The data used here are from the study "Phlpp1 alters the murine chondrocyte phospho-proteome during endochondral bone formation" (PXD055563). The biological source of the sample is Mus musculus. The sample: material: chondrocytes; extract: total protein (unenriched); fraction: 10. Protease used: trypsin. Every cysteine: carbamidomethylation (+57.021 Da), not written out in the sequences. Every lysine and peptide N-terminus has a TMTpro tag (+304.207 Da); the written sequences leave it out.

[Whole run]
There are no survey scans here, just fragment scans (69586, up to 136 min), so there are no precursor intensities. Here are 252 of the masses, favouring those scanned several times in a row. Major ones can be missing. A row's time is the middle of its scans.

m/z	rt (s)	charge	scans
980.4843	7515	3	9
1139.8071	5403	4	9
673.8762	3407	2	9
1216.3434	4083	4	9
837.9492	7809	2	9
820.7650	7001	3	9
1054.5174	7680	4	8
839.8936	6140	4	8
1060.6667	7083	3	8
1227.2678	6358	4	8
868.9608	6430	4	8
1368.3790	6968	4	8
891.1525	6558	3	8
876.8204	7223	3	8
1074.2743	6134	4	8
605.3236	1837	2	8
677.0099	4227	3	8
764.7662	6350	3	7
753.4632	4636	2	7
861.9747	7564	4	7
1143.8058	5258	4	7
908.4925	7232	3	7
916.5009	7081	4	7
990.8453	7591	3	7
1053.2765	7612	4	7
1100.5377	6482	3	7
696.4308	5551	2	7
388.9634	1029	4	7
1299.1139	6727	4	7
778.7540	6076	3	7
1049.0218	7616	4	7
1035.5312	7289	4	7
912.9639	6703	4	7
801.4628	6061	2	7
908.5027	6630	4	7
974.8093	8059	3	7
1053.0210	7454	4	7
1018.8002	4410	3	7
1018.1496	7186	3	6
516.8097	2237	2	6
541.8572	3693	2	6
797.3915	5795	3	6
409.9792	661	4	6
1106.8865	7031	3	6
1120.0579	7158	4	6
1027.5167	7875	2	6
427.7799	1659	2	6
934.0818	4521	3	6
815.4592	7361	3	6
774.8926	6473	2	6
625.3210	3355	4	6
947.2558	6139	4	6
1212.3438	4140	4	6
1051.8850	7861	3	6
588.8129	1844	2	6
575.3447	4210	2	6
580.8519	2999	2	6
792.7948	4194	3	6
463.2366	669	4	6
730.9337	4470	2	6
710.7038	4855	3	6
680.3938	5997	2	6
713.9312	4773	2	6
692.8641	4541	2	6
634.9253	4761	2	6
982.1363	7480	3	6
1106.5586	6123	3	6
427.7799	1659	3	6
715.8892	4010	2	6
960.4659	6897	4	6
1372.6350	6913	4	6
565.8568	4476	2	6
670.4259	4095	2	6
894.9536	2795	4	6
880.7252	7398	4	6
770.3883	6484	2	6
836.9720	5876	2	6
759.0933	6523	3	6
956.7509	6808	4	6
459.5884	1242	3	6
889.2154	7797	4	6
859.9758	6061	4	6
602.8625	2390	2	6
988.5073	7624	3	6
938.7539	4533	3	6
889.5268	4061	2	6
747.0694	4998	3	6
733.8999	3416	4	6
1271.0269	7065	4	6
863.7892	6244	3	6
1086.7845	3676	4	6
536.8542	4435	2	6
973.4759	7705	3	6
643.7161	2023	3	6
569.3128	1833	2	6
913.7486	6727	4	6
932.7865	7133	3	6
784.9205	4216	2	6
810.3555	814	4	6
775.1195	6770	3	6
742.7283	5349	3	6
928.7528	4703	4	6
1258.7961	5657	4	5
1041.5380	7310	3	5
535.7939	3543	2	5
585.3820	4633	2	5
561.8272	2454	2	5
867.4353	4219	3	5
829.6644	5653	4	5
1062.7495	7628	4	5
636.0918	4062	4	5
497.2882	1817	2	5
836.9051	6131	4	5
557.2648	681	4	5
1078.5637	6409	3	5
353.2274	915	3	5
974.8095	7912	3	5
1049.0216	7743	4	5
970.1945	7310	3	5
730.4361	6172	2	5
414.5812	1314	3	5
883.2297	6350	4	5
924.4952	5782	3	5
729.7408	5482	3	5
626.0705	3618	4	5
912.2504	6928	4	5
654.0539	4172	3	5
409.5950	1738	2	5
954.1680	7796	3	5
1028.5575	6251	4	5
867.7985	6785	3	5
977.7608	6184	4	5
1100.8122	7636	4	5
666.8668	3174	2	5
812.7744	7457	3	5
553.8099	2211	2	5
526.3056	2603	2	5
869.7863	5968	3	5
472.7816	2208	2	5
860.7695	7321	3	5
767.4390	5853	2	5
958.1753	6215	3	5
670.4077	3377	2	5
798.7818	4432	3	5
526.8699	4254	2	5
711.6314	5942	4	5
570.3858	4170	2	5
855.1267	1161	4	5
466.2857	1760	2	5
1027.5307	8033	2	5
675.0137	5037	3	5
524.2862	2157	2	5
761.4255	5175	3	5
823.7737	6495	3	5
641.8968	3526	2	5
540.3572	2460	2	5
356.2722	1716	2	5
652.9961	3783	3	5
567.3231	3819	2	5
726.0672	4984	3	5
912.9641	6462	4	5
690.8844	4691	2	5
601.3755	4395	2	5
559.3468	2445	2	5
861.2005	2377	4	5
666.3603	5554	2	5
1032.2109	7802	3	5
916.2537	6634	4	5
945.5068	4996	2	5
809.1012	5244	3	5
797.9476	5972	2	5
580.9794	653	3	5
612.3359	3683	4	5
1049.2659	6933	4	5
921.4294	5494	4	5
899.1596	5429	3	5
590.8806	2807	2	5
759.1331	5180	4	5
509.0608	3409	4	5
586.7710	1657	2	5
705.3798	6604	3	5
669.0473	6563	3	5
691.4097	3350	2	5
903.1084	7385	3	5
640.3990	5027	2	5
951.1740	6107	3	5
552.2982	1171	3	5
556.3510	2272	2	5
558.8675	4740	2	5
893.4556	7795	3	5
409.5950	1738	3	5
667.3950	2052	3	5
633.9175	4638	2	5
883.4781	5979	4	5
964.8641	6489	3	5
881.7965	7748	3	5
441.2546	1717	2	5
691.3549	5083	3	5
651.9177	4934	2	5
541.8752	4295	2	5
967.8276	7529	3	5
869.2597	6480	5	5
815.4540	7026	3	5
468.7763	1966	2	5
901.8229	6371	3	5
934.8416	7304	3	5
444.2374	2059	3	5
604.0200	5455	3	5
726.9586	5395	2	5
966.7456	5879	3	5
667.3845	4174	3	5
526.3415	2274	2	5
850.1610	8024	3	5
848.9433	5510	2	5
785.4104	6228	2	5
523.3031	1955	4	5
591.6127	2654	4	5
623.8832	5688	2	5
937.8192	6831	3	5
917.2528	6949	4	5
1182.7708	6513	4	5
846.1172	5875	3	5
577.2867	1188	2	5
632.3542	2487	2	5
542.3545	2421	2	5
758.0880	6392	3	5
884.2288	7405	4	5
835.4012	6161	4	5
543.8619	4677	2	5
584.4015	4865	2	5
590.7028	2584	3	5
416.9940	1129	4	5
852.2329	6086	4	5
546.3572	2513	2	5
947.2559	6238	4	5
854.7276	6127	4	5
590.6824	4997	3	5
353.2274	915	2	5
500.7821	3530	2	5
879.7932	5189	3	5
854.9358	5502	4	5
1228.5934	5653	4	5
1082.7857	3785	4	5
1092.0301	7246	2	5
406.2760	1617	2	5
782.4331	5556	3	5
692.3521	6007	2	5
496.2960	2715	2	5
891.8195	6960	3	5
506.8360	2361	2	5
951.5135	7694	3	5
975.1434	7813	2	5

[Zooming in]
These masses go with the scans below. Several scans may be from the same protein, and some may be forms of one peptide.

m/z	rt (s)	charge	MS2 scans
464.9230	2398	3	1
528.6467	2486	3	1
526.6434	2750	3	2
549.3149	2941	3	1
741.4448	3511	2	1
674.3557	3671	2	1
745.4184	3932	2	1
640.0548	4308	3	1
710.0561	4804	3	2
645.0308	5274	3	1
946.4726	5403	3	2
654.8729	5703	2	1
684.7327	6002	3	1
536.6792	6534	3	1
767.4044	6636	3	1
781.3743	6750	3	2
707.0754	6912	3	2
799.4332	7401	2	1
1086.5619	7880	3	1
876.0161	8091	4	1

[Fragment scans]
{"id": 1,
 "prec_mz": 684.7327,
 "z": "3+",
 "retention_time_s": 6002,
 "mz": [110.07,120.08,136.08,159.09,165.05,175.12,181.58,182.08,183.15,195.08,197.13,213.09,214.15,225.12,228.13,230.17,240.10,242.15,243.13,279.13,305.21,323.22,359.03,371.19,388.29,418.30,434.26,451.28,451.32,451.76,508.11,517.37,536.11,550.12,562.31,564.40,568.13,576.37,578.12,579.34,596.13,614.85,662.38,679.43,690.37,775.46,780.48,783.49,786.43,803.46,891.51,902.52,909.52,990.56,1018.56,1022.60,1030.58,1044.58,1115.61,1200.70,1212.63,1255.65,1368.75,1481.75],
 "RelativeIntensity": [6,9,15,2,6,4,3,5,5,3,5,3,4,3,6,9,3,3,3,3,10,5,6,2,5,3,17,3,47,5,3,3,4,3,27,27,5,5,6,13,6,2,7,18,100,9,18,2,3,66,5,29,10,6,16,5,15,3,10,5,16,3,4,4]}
Fragment assignments: 214.15 QL-CO internal | 225.12 LE-H2O internal | 228.13 VQ internal | 242.15 QL internal | 243.13 LE internal | 305.21 cleaved tag | 371.19 QLE internal | 434.26 b1 | 451.32 y1 | 562.31 b2 | 564.40 y2 | 662.38 a3 | 679.43 y3 | 690.37 b3 | 775.46 a4 | 780.48 y4 | 786.43 b4-NH3 | 803.46 b4 | 891.51 y5-H2O | 902.52 b5 | 909.52 y5 | 1022.60 y6 | 1030.58 b6
Best candidate: EQQLVQLETDLK [high]

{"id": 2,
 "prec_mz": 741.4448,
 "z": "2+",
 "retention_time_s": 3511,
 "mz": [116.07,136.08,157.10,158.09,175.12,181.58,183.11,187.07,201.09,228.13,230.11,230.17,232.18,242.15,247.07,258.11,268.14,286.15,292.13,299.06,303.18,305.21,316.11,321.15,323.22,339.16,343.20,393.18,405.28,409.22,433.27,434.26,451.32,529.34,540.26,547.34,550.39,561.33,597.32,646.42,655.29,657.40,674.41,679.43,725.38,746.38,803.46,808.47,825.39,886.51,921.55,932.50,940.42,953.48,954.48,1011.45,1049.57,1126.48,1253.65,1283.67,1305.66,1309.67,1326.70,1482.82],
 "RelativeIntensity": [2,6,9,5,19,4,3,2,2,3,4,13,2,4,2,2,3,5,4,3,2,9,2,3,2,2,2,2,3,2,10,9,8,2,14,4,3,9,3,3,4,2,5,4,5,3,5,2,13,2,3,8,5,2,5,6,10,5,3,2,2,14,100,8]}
Fragment assignments: 305.21 cleaved tag | 405.28 a1 | 433.27 b1 | 451.32 y1 | 550.39 y2 | 561.33 b2 | 646.42 a3 | 674.41 b3 | 679.43 y3 | 803.46 b4 | 808.47 y4 | 921.55 y5 | 932.50 b5
Best candidate: QQLEEVK [high]
Looks chimeric with: EYQTQLIQR (2+, m/z 741.92): 175.12 y1 | 303.18 y2 | 529.34 y4 | 597.32 b2 | 657.40 y5 | 725.38 b3 | 886.51 y7 | 954.48 b5 | 1049.57 y8

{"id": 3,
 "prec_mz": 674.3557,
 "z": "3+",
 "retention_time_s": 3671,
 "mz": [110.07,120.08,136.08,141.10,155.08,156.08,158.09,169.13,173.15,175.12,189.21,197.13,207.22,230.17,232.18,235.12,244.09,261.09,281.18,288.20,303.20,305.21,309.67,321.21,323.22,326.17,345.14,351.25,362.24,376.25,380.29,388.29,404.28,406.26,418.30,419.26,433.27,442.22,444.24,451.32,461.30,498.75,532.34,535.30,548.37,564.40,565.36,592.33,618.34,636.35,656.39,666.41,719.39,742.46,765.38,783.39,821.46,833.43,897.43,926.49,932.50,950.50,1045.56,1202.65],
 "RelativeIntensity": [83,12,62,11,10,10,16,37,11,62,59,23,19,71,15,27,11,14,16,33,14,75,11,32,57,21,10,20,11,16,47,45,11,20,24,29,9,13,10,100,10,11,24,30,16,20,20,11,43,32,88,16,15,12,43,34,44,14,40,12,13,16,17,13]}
Fragment assignments: 305.21 cleaved tag | 345.14 ETN internal | 406.26 b1 | 451.32 y1 | 535.30 b2 | 565.36 y2 | 618.34 b3-H2O | 636.35 b3 | 666.41 y3 | 719.39 b4-CH4SO | 765.38 b4-H2O | 783.39 b4 | 833.43 b5-CH4SO | 897.43 b5 | 926.49 y5 | 932.50 b6-CH4SO
Best candidate: TETM[+15.9949]NVVMETNK [high]

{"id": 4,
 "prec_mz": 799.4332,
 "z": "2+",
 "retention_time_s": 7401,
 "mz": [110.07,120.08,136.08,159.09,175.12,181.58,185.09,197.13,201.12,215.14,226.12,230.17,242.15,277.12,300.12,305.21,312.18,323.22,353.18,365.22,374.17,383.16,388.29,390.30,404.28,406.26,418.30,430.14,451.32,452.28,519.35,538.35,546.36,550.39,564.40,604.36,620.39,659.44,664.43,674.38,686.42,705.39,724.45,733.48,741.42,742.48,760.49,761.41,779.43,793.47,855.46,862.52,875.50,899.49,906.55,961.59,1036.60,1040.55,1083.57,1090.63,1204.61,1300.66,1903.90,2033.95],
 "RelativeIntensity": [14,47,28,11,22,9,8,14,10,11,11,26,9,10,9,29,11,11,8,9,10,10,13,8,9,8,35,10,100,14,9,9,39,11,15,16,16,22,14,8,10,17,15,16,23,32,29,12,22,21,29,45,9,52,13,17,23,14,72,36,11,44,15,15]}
Fragment assignments: no assignments
Best candidate: unassigned

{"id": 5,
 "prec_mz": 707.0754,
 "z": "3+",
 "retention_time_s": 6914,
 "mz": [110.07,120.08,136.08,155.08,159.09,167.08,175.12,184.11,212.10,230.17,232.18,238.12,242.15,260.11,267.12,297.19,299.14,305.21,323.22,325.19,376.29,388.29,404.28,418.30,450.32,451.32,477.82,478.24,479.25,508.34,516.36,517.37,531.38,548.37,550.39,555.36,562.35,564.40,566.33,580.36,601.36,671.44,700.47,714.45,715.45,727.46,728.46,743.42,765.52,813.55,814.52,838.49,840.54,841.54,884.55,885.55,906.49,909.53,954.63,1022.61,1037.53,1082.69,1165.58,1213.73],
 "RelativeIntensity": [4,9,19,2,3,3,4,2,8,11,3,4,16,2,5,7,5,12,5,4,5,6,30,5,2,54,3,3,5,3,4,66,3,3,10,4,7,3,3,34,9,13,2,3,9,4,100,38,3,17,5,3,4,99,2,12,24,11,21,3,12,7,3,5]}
Fragment assignments: 136.08 Y immonium | 155.08 PG internal | 212.10 PGG internal | 242.15 LQ internal | 260.11 QM internal | 305.21 cleaved tag | 325.19 LPGG internal | 376.29 a1 | 404.28 b1 | 451.32 y1 | 517.37 b2 | 562.35 y2-H2O | 566.33 PGGILQ internal | 580.36 y2 | 671.44 b4 | 700.47 a5 | 728.46 b5 | 743.42 y3 | 813.55 a6 | 841.54 b6 | 906.49 y4 | 954.63 b7 | 1037.53 y5 | 1082.69 b8 | 1165.58 y6 | 1213.73 b9
Best candidate: VLPGGILQMYYEK [high]

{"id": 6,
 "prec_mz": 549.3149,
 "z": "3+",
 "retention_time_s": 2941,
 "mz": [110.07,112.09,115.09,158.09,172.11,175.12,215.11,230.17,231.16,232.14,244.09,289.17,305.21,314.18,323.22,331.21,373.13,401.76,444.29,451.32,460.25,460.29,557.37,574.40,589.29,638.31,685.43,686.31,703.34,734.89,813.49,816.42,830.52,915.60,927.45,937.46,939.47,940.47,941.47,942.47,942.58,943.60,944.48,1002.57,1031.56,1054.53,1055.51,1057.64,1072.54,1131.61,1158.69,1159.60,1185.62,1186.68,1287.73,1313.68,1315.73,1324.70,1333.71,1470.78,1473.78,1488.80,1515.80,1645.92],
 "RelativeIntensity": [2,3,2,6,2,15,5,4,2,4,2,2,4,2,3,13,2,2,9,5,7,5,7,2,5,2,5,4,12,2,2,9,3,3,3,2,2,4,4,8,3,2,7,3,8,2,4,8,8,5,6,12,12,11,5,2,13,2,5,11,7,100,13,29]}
Fragment assignments: 112.09 R-NH3 immonium | 158.09 y1-NH3 | 175.12 y1 | 215.11 y2-NH3 | 231.16 b1²⁺ | 232.14 y2 | 305.21 cleaved tag | 314.18 y3-NH3 | 331.21 y3 | 373.13 NEE internal | 460.25 y4 | 557.37 b2-NH3 | 574.40 b2 | 589.29 y5 | 685.43 b3-NH3 | 686.31 y6-NH3 | 703.34 y6 | 813.49 b4-NH3 | 816.42 y7 | 830.52 b4 | 915.60 a5 | 927.45 y8-NH3 | 943.60 b5 | 944.48 y8 | 1054.53 y9-H2O | 1055.51 y9-NH3 | 1057.64 b6 | 1072.54 y9 | 1158.69 a7 | 1185.62 y10 | 1186.68 b7 | 1287.73 a8 | 1315.73 b8 | 1645.92 precursor
Best candidate: RIQQLNEEVGR [high]

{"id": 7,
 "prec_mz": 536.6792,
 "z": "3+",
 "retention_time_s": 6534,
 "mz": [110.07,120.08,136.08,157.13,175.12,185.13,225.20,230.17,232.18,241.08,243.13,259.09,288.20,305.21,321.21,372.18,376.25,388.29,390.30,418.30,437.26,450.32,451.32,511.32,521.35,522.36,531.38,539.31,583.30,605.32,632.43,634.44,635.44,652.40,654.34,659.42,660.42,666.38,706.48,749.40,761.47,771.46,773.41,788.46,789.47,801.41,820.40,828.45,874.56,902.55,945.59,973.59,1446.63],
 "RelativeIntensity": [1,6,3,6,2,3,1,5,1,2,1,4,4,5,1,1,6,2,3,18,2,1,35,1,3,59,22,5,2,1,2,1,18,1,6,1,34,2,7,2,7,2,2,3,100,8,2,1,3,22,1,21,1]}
Fragment assignments: 157.13 LA-CO internal | 185.13 LA internal | 241.08 EE-H2O internal | 243.13 IE internal | 259.09 EE internal | 305.21 cleaved tag | 372.18 IEE internal | 390.30 a1 | 418.30 b1 | 451.32 y1 | 522.36 y2 | 531.38 b2 | 632.43 a3 | 635.44 y3 | 660.42 b3 | 706.48 y4 | 761.47 a4 | 771.46 b4-H2O | 789.47 b4 | 874.56 a5 | 902.55 b5 | 945.59 a6 | 973.59 b6
Best candidate: LIEELAIAK [high]

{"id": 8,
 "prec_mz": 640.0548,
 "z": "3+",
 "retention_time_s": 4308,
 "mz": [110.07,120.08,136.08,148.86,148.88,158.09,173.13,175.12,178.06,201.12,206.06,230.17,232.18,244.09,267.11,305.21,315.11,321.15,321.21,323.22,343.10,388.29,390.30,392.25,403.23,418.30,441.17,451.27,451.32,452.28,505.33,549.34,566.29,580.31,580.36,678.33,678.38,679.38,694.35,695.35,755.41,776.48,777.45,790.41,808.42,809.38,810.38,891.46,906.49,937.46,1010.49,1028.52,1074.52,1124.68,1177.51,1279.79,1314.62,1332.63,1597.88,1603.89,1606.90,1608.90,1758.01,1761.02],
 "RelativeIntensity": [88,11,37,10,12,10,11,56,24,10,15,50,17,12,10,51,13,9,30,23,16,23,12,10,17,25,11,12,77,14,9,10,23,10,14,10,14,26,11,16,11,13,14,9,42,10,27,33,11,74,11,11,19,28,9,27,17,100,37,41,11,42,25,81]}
Fragment assignments: 305.21 cleaved tag | 390.30 a1 | 418.30 b1 | 451.32 y1 | 549.34 b2 | 580.36 y2 | 678.38 b3 | 777.45 b4 | 906.49 b5 | 1124.68 y4-NH3
Best candidate: LMEVEKEK [fairly high]
Looks chimeric with: FQSSHHSTDITSLDQYVER (4+, m/z 639.32): 175.12 y1 | 403.23 y3 | 566.29 y4 | 694.35 y5 | 809.38 y6 | 891.46 b5 | 1028.52 b6

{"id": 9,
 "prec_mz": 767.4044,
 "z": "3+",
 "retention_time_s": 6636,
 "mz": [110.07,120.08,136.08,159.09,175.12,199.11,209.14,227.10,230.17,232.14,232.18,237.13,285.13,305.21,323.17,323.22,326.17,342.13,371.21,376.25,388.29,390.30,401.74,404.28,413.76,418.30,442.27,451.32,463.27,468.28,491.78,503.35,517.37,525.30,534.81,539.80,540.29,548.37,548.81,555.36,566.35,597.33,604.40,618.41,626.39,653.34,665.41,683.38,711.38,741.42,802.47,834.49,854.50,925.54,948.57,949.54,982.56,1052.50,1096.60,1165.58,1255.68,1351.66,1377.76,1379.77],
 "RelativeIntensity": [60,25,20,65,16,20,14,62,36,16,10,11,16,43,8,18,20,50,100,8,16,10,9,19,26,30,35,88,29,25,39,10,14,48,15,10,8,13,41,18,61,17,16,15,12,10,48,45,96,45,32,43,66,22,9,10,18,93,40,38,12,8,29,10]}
Fragment assignments: 110.07 H immonium | 120.08 F immonium | 136.08 Y immonium | 159.09 W immonium | 199.11 PE-CO internal | 209.14 HV-CO internal | 227.10 PE internal | 237.13 HV internal | 285.13 FH internal | 305.21 cleaved tag | 342.13 PED internal | 401.74 y4²⁺ | 451.32 y1 | 468.28 b1 | 525.30 b2 | 566.35 y2 | 665.41 y3 | 683.38 a3 | 711.38 b3 | 802.47 y4 | 949.54 y5 | 1052.50 b6 | 1165.58 b7 | 1351.66 b8
Best candidate: YGWPEDIWFHVDK [high]

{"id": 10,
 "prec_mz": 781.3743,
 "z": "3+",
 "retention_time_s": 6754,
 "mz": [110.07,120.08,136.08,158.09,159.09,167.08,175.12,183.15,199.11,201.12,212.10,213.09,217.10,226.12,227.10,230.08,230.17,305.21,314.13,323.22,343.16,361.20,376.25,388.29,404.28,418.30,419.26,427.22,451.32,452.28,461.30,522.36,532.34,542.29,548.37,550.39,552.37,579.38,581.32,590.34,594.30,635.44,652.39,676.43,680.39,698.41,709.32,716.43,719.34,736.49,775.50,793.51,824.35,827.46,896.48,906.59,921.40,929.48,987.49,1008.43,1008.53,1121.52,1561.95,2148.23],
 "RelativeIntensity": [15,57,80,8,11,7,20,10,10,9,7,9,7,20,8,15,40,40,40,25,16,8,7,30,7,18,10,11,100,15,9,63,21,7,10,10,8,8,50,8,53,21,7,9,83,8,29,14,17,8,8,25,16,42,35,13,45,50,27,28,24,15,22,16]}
Fragment assignments: 120.08 F immonium | 136.08 Y immonium | 158.09 y1-NH3 | 175.12 y1 | 305.21 cleaved tag | 452.28 b1 | 581.32 b2 | 594.30 y5 | 652.39 a3 | 680.39 b3 | 709.32 y6 | 824.35 y7 | 827.46 b4 | 921.40 y8 | 987.49 b5 | 1008.43 y9 | 1121.52 y10
Best candidate: FEVFCYALSPDDGTNFR [high]

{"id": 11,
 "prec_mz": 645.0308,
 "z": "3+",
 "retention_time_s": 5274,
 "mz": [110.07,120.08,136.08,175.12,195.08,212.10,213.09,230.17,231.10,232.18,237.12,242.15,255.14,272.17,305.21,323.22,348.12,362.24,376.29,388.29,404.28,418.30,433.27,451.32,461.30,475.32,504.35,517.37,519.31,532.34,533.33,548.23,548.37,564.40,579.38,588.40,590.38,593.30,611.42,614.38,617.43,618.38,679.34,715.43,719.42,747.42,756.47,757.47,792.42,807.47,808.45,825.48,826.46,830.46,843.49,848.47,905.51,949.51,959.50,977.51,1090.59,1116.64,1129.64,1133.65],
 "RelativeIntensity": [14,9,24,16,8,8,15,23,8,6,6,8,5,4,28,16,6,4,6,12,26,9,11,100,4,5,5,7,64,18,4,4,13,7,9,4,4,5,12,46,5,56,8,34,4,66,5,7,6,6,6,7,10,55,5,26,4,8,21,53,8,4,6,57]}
Fragment assignments: 136.08 Y immonium | 213.09 ET-H2O internal | 231.10 ET internal | 242.15 LQ internal | 305.21 cleaved tag | 376.29 a1 | 404.28 b1 | 451.32 y1 | 519.31 b2 | 590.38 a3 | 614.38 y2 | 618.38 b3 | 715.43 y3 | 719.42 a4 | 747.42 b4 | 825.48 y4-H2O | 826.46 y4-NH3 | 830.46 b5-H2O | 843.49 y4 | 848.47 b5 | 949.51 a6 | 959.50 b6-H2O | 977.51 b6 | 1090.59 b7
Best candidate: VDVETELQTYK [high]

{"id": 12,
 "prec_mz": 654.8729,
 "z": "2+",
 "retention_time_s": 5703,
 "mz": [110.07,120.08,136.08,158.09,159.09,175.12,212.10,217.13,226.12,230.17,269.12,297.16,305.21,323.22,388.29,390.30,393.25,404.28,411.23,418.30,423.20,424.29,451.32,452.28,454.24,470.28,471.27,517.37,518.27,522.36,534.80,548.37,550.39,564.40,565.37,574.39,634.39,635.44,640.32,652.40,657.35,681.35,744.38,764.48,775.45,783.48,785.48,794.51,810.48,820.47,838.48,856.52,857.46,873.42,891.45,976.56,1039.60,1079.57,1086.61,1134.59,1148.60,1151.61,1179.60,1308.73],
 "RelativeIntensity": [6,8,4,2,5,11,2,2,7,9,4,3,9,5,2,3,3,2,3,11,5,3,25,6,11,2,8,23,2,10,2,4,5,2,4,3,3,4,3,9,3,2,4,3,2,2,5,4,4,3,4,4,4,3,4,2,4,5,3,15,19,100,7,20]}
Fragment assignments: 120.08 F immonium | 158.09 y1-NH3 | 159.09 W immonium | 175.12 y1 | 305.21 cleaved tag | 424.29 a1 | 452.28 b1 | 454.24 y4-NH3 | 471.27 y4 | 565.37 b2 | 634.39 b3-H2O | 640.32 y5-NH3 | 652.40 b3 | 657.35 y5 | 744.38 y6 | 810.48 a4 | 820.47 b4-H2O | 838.48 b4 | 857.46 y7 | 1308.73 precursor
Best candidate: FLSWPQAR [high]

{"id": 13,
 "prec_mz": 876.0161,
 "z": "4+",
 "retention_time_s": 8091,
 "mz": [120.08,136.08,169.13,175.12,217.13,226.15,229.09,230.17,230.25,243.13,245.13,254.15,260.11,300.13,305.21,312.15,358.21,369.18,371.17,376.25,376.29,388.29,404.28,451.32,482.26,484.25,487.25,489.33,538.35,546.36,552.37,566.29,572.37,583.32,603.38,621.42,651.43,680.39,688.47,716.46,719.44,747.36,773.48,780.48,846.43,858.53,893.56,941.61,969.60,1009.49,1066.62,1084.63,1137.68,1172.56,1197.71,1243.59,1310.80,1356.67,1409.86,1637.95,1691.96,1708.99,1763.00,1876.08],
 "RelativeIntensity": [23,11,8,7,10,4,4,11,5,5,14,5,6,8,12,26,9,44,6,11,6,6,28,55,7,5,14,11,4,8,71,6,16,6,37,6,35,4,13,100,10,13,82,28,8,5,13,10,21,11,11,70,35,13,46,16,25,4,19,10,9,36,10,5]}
Fragment assignments: 120.08 F immonium | 217.13 PF-CO internal | 229.09 NN internal | 243.13 LE internal | 245.13 PF internal | 254.15 GPV internal | 260.11 MQ internal | 300.13 NNA internal | 305.21 cleaved tag | 312.15 PVD internal | 358.21 PFL internal | 369.18 GPVD internal | 371.17 NNAA internal | 376.25 b1 | 451.32 y1 | 487.25 PFLE internal | 489.33 b2 | 546.36 b3 | 552.37 y2 | 603.38 b4 | 651.43 y3 | 688.47 a5 | 716.46 b5 | 773.48 b6 | 780.48 y4 | 893.56 y5 | 941.61 a8 | 969.60 b8 | 1066.62 b9-H2O | 1084.63 b9 | 1137.68 y7 | 1197.71 b10 | 1310.80 b11 | 1409.86 b12 | 1637.95 b14 | 1691.96 b15-NH3 | 1708.99 b15 | 1763.00 b16-NH3 | 1876.08 b17-NH3
Best candidate: ALGGIGPVDLLVNNAALVIMQPFLEVTK [high]

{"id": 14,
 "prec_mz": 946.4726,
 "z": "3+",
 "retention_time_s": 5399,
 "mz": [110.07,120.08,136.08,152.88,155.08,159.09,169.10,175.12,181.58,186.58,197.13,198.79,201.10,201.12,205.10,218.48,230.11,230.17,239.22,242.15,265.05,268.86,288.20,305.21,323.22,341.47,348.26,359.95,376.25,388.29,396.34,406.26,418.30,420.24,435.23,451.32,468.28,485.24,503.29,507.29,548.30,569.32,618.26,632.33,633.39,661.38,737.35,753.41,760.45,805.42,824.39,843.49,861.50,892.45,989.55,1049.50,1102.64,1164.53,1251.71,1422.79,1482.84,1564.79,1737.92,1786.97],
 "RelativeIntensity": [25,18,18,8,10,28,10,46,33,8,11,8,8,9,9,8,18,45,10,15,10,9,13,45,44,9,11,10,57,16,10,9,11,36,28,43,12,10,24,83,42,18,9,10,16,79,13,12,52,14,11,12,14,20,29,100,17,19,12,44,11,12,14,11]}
Fragment assignments: 136.08 Y immonium | 159.09 W immonium | 175.12 y1 | 305.21 cleaved tag | 420.24 b1 | 435.23 y3 | 548.30 b2 | 633.39 a3 | 661.38 b3 | 737.35 y6 | 760.45 b4 | 824.39 y7 | 843.49 b5-H2O | 861.50 b5 | 989.55 b6 | 1049.50 y10 | 1102.64 b7 | 1164.53 y11
Best candidate: DQLVTQLQWQEN[+0.9840]GPASSNTPYR [fairly high]

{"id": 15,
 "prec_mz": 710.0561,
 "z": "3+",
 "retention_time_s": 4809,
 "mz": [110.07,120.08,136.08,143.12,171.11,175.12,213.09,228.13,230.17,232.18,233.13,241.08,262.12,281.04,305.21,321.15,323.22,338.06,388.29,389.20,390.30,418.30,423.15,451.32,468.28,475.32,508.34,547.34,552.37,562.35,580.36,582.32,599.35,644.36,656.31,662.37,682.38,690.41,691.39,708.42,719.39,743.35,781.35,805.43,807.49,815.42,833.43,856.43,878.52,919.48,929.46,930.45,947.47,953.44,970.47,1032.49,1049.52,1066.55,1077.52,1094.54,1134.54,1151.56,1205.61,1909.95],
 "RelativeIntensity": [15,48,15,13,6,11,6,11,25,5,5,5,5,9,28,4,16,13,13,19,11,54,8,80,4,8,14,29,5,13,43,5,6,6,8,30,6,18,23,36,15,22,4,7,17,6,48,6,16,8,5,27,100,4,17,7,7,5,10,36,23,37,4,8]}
Fragment assignments: 120.08 F immonium | 143.12 VA-CO internal | 171.11 VA internal | 228.13 VQ internal | 262.12 NF internal | 305.21 cleaved tag | 390.30 a1 | 418.30 b1 | 451.32 y1 | 547.34 b2 | 562.35 y2-H2O | 580.36 y2 | 644.36 b3-H2O | 662.37 b3 | 690.41 y3-H2O | 691.39 y3-NH3 | 708.42 y3 | 719.39 b4 | 805.43 a5 | 807.49 y4 | 815.42 b5-H2O | 833.43 b5 | 878.52 y5 | 919.48 a6 | 929.46 b6-H2O | 930.45 b6-NH3 | 947.47 b6 | 1066.55 a7 | 1077.52 b7-NH3 | 1094.54 b7 | 1134.54 b8-NH3 | 1151.56 b8
Best candidate: IEDGNNFGVAVQEK [high]

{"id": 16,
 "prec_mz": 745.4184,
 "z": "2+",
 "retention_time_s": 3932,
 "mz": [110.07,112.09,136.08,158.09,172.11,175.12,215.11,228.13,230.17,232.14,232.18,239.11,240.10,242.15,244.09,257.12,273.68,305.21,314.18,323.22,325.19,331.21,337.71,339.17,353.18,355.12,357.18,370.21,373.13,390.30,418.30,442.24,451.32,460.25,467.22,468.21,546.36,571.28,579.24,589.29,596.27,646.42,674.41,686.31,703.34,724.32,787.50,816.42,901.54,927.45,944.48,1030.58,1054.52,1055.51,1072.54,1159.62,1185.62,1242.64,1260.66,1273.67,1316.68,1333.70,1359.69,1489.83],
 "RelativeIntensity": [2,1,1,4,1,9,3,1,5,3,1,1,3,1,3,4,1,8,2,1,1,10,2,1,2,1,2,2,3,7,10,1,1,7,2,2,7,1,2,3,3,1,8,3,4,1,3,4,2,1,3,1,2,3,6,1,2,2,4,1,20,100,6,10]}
Relative to scan 6, this peptide measures about 156.10 Da lighter. Recurring here: scan 6's y2, y3, y4, y5, y6, y7, y8 and y9. Shifted by that mass: that scan's b2 to 418.30 (b1 here), b4 to 674.41 (b3 here), b5 to 787.50 (b4 here), b6 to 901.54 (b5 here), b7 to 1030.58 (b6 here).
Fragment assignments: 112.09 R-NH3 immonium | 158.09 y1-NH3 | 175.12 y1 | 215.11 y2-NH3 | 232.14 y2 | 305.21 cleaved tag | 314.18 y3-NH3 | 331.21 y3 | 339.17 LNE-H2O internal | 355.12 NEE-H2O internal | 357.18 LNE internal | 370.21 QQL internal | 373.13 NEE internal | 390.30 a1 | 418.30 b1 | 442.24 y4-H2O | 460.25 y4 | 546.36 b2 | 571.28 y5-H2O | 589.29 y5 | 646.42 a3 | 674.41 b3 | 686.31 y6-NH3 | 703.34 y6 | 787.50 b4 | 816.42 y7 | 901.54 b5 | 927.45 y8-NH3 | 944.48 y8 | 1030.58 b6 | 1054.52 y9-H2O | 1055.51 y9-NH3 | 1072.54 y9 | 1159.62 b7 | 1489.83 precursor
Best candidate: IQQLNEEVGR [high]

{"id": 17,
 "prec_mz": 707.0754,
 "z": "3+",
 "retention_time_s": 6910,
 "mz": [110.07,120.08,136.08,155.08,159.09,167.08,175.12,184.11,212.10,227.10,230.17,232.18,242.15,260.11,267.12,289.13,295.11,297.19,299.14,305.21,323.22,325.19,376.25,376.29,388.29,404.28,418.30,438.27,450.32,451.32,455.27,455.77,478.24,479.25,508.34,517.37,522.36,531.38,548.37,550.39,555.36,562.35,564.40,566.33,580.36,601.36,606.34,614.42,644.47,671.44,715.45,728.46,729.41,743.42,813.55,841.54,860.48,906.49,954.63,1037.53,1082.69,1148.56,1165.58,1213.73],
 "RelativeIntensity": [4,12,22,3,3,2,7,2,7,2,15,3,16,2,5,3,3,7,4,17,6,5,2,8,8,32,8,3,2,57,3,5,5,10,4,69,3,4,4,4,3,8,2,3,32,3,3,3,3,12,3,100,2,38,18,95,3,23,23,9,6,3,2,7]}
The same precursor as scan 5 and at about the same time. Shared peaks include scan 5's b8, b9, y1, y2, y3, y4, y5 and y6.
Fragment assignments: 136.08 Y immonium | 155.08 PG internal | 212.10 PGG internal | 242.15 LQ internal | 260.11 QM internal | 267.12 MY-CO internal | 295.11 MY internal | 305.21 cleaved tag | 325.19 LPGG internal | 376.29 a1 | 404.28 b1 | 438.27 PGGIL internal | 451.32 y1 | 517.37 b2 | 562.35 y2-H2O | 566.33 PGGILQ internal | 580.36 y2 | 614.42 b3 | 671.44 b4 | 728.46 b5 | 743.42 y3 | 813.55 a6 | 841.54 b6 | 906.49 y4 | 954.63 b7 | 1037.53 y5 | 1082.69 b8 | 1148.56 y6-NH3 | 1165.58 y6 | 1213.73 b9
Best candidate: VLPGGILQMYYEK [high]

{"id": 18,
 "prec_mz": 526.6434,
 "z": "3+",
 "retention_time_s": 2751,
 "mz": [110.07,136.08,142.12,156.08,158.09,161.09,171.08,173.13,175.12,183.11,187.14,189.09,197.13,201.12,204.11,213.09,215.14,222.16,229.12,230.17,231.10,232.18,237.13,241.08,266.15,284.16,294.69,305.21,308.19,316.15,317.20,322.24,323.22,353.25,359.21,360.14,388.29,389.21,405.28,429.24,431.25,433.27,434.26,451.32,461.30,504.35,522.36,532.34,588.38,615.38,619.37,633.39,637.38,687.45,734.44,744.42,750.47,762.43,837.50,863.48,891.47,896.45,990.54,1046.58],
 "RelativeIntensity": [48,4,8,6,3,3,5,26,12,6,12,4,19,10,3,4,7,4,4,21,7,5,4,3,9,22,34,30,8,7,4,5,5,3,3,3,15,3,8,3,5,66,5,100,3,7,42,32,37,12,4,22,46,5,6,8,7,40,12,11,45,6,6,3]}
Fragment assignments: 110.07 H immonium | 173.13 VT-CO internal | 183.11 VT-H2O internal | 201.12 VT internal | 213.09 TE-H2O internal | 229.12 EV internal | 231.10 TE internal | 237.13 VH internal | 294.69 y2²⁺ | 305.21 cleaved tag | 360.14 TEE internal | 405.28 a1 | 433.27 b1 | 451.32 y1 | 504.35 a2 | 532.34 b2 | 588.38 y2 | 615.38 b3-H2O | 633.39 b3 | 687.45 y3 | 734.44 a4 | 744.42 b4-H2O | 762.43 b4 | 863.48 a5 | 891.47 b5 | 990.54 b6 | 1046.58 y6
Best candidate: QVTEEVHK [high]

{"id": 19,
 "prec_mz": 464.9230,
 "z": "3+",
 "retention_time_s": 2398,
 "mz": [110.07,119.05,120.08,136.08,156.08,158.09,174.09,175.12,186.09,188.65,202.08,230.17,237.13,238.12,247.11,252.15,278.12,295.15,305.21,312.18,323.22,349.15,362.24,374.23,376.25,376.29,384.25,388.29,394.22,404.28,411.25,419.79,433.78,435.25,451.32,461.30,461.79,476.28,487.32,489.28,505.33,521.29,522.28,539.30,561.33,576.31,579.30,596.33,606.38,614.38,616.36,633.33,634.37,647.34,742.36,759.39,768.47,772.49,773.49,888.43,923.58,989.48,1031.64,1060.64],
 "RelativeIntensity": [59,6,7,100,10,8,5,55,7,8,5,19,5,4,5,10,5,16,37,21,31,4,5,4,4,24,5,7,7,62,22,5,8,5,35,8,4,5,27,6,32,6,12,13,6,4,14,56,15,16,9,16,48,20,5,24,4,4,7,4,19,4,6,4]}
Fragment assignments: 110.07 H immonium | 136.08 Y immonium | 158.09 y1-NH3 | 175.12 y1 | 186.09 GQ internal | 237.13 VH internal | 295.15 y2-NH3 | 305.21 cleaved tag | 312.18 y2 | 349.15 YGQ internal | 376.29 a1 | 394.22 y3-NH3 | 404.28 b1 | 411.25 y3 | 487.32 b2-H2O | 505.33 b2 | 521.29 y4-H2O | 522.28 y4-NH3 | 539.30 y4 | 579.30 y5-NH3 | 596.33 y5 | 606.38 a3 | 616.36 b3-H2O | 634.37 b3 | 742.36 y6-NH3 | 759.39 y6 | 888.43 y7 | 989.48 y8
Best candidate: VTEYGQVHR [high]

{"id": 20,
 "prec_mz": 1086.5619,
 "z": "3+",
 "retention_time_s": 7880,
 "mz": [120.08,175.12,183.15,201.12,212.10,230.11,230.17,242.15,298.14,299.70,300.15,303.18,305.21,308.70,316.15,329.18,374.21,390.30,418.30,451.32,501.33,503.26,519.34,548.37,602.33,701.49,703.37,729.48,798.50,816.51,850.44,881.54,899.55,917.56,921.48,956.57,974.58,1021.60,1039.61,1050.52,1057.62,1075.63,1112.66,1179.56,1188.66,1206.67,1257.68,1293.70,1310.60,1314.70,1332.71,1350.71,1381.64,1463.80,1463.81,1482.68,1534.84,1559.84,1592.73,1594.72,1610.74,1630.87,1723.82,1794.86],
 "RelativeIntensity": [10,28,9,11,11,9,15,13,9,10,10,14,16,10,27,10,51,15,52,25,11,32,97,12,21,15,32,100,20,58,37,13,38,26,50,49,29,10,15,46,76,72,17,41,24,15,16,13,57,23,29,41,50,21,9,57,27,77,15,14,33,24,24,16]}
Fragment assignments: 120.08 F immonium | 175.12 y1 | 201.12 LS internal | 212.10 QT-H2O internal | 230.11 QT internal | 242.15 IQ internal | 303.18 y3 | 305.21 cleaved tag | 329.18 SGLA internal | 374.21 y4 | 390.30 a1 | 418.30 b1 | 501.33 b2-H2O | 503.26 y5 | 519.34 b2 | 602.33 y6 | 701.49 a4 | 703.37 y7 | 729.48 b4 | 798.50 b5-H2O | 816.51 b5 | 850.44 y8 | 899.55 b6-H2O | 917.56 b6 | 921.48 y9 | 956.57 b7-H2O | 974.58 b7 | 1050.52 y10 | 1057.62 b8-H2O | 1075.63 b8 | 1179.56 y11 | 1188.66 b9-H2O | 1206.67 b9 | 1293.70 b10 | 1310.60 y12 | 1332.71 b11-H2O | 1350.71 b11 | 1381.64 y13 | 1463.81 b12 | 1482.68 y14 | 1534.84 b13 | 1592.73 y15-H2O | 1610.74 y15 | 1723.82 y16 | 1794.86 y17
Best candidate: ITPLSTGTMSGLAIQTAMEEAFTVEAGAR [high]

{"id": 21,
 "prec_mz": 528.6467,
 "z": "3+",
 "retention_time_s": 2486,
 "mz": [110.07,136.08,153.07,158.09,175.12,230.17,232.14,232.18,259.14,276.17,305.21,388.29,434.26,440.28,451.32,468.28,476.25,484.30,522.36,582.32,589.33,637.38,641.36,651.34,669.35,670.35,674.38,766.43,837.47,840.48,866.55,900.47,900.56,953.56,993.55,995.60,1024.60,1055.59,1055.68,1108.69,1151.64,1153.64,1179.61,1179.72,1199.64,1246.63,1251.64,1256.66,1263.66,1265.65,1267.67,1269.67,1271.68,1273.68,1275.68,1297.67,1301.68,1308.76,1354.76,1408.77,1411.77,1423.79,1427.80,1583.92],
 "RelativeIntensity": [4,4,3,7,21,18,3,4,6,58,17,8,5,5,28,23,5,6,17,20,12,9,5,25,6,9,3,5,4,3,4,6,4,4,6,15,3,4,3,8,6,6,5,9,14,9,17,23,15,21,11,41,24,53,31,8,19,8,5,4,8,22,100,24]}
Fragment assignments: 158.09 y1-NH3 | 175.12 y1 | 259.14 y2-NH3 | 276.17 y2 | 305.21 cleaved tag | 434.26 b1 | 476.25 y4 | 589.33 y5 | 866.55 b2 | 995.60 b3 | 1108.69 b4 | 1179.72 b5 | 1308.76 b6 | 1583.92 precursor
Best candidate: EKEIAETR [high]

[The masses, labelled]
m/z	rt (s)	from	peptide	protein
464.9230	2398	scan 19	VTEYGQVHR	Matn3
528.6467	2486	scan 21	EKEIAETR	Tpr
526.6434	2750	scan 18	QVTEEVHK	Tpr
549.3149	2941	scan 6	RIQQLNEEVGR	Tpr
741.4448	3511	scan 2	QQLEEVK	Rufy2 (or a close relative)
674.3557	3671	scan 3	TETM[+15.9949]NVVMETNK	Tpr
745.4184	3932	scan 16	IQQLNEEVGR	Tpr
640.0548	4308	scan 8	LMEVEKEK	Tpr
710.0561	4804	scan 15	IEDGNNFGVAVQEK	Psme1
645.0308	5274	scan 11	VDVETELQTYK	Rufy2
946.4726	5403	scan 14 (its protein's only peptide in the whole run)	DQLVTQLQWQEN[+0.9840]GPASSNTPYR	Preb (rests on one peptide)
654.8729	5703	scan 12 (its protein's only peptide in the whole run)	FLSWPQAR	Tmem176b (rests on one peptide)
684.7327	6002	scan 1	EQQLVQLETDLK	Rufy2
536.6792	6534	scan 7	LIEELAIAK	Rufy2
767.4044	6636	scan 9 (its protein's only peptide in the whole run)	YGWPEDIWFHVDK	Ccdc25 (rests on one peptide)
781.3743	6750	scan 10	FEVFCYALSPDDGTNFR	Ogt
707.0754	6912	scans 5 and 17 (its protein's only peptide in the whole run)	VLPGGILQMYYEK	Ston1 (rests on one peptide)
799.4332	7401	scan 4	unknown	-
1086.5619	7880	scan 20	ITPLSTGTMSGLAIQTAMEEAFTVEAGAR	Matn3
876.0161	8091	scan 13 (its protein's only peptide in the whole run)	ALGGIGPVDLLVNNAALVIMQPFLEVTK	Cbr2 (rests on one peptide)

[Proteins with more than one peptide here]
- Scans 1, 2, 7 and 11: 4 peptides of RUN and FYVE domain-containing protein 2 (Rufy2, Q8R4C2). These scans cover residues 237-245, 278-288, 352-358 and 439-450 of its 606 residues. 1 of the peptides could also come from a close relative.
- Scans 3, 6, 8, 16, 18 and 21: 6 peptides of Nucleoprotein TPR (Tpr, F6ZDS4). These scans cover residues 1055-1062, 1082-1089, 1280-1287, 1340-1351 and 1441-1451 of its 2431 residues.
- Scans 19 and 20: 2 peptides of Matrilin-3 (Matn3, O35701). These scans cover residues 148-176 and 473-481 of its 481 residues.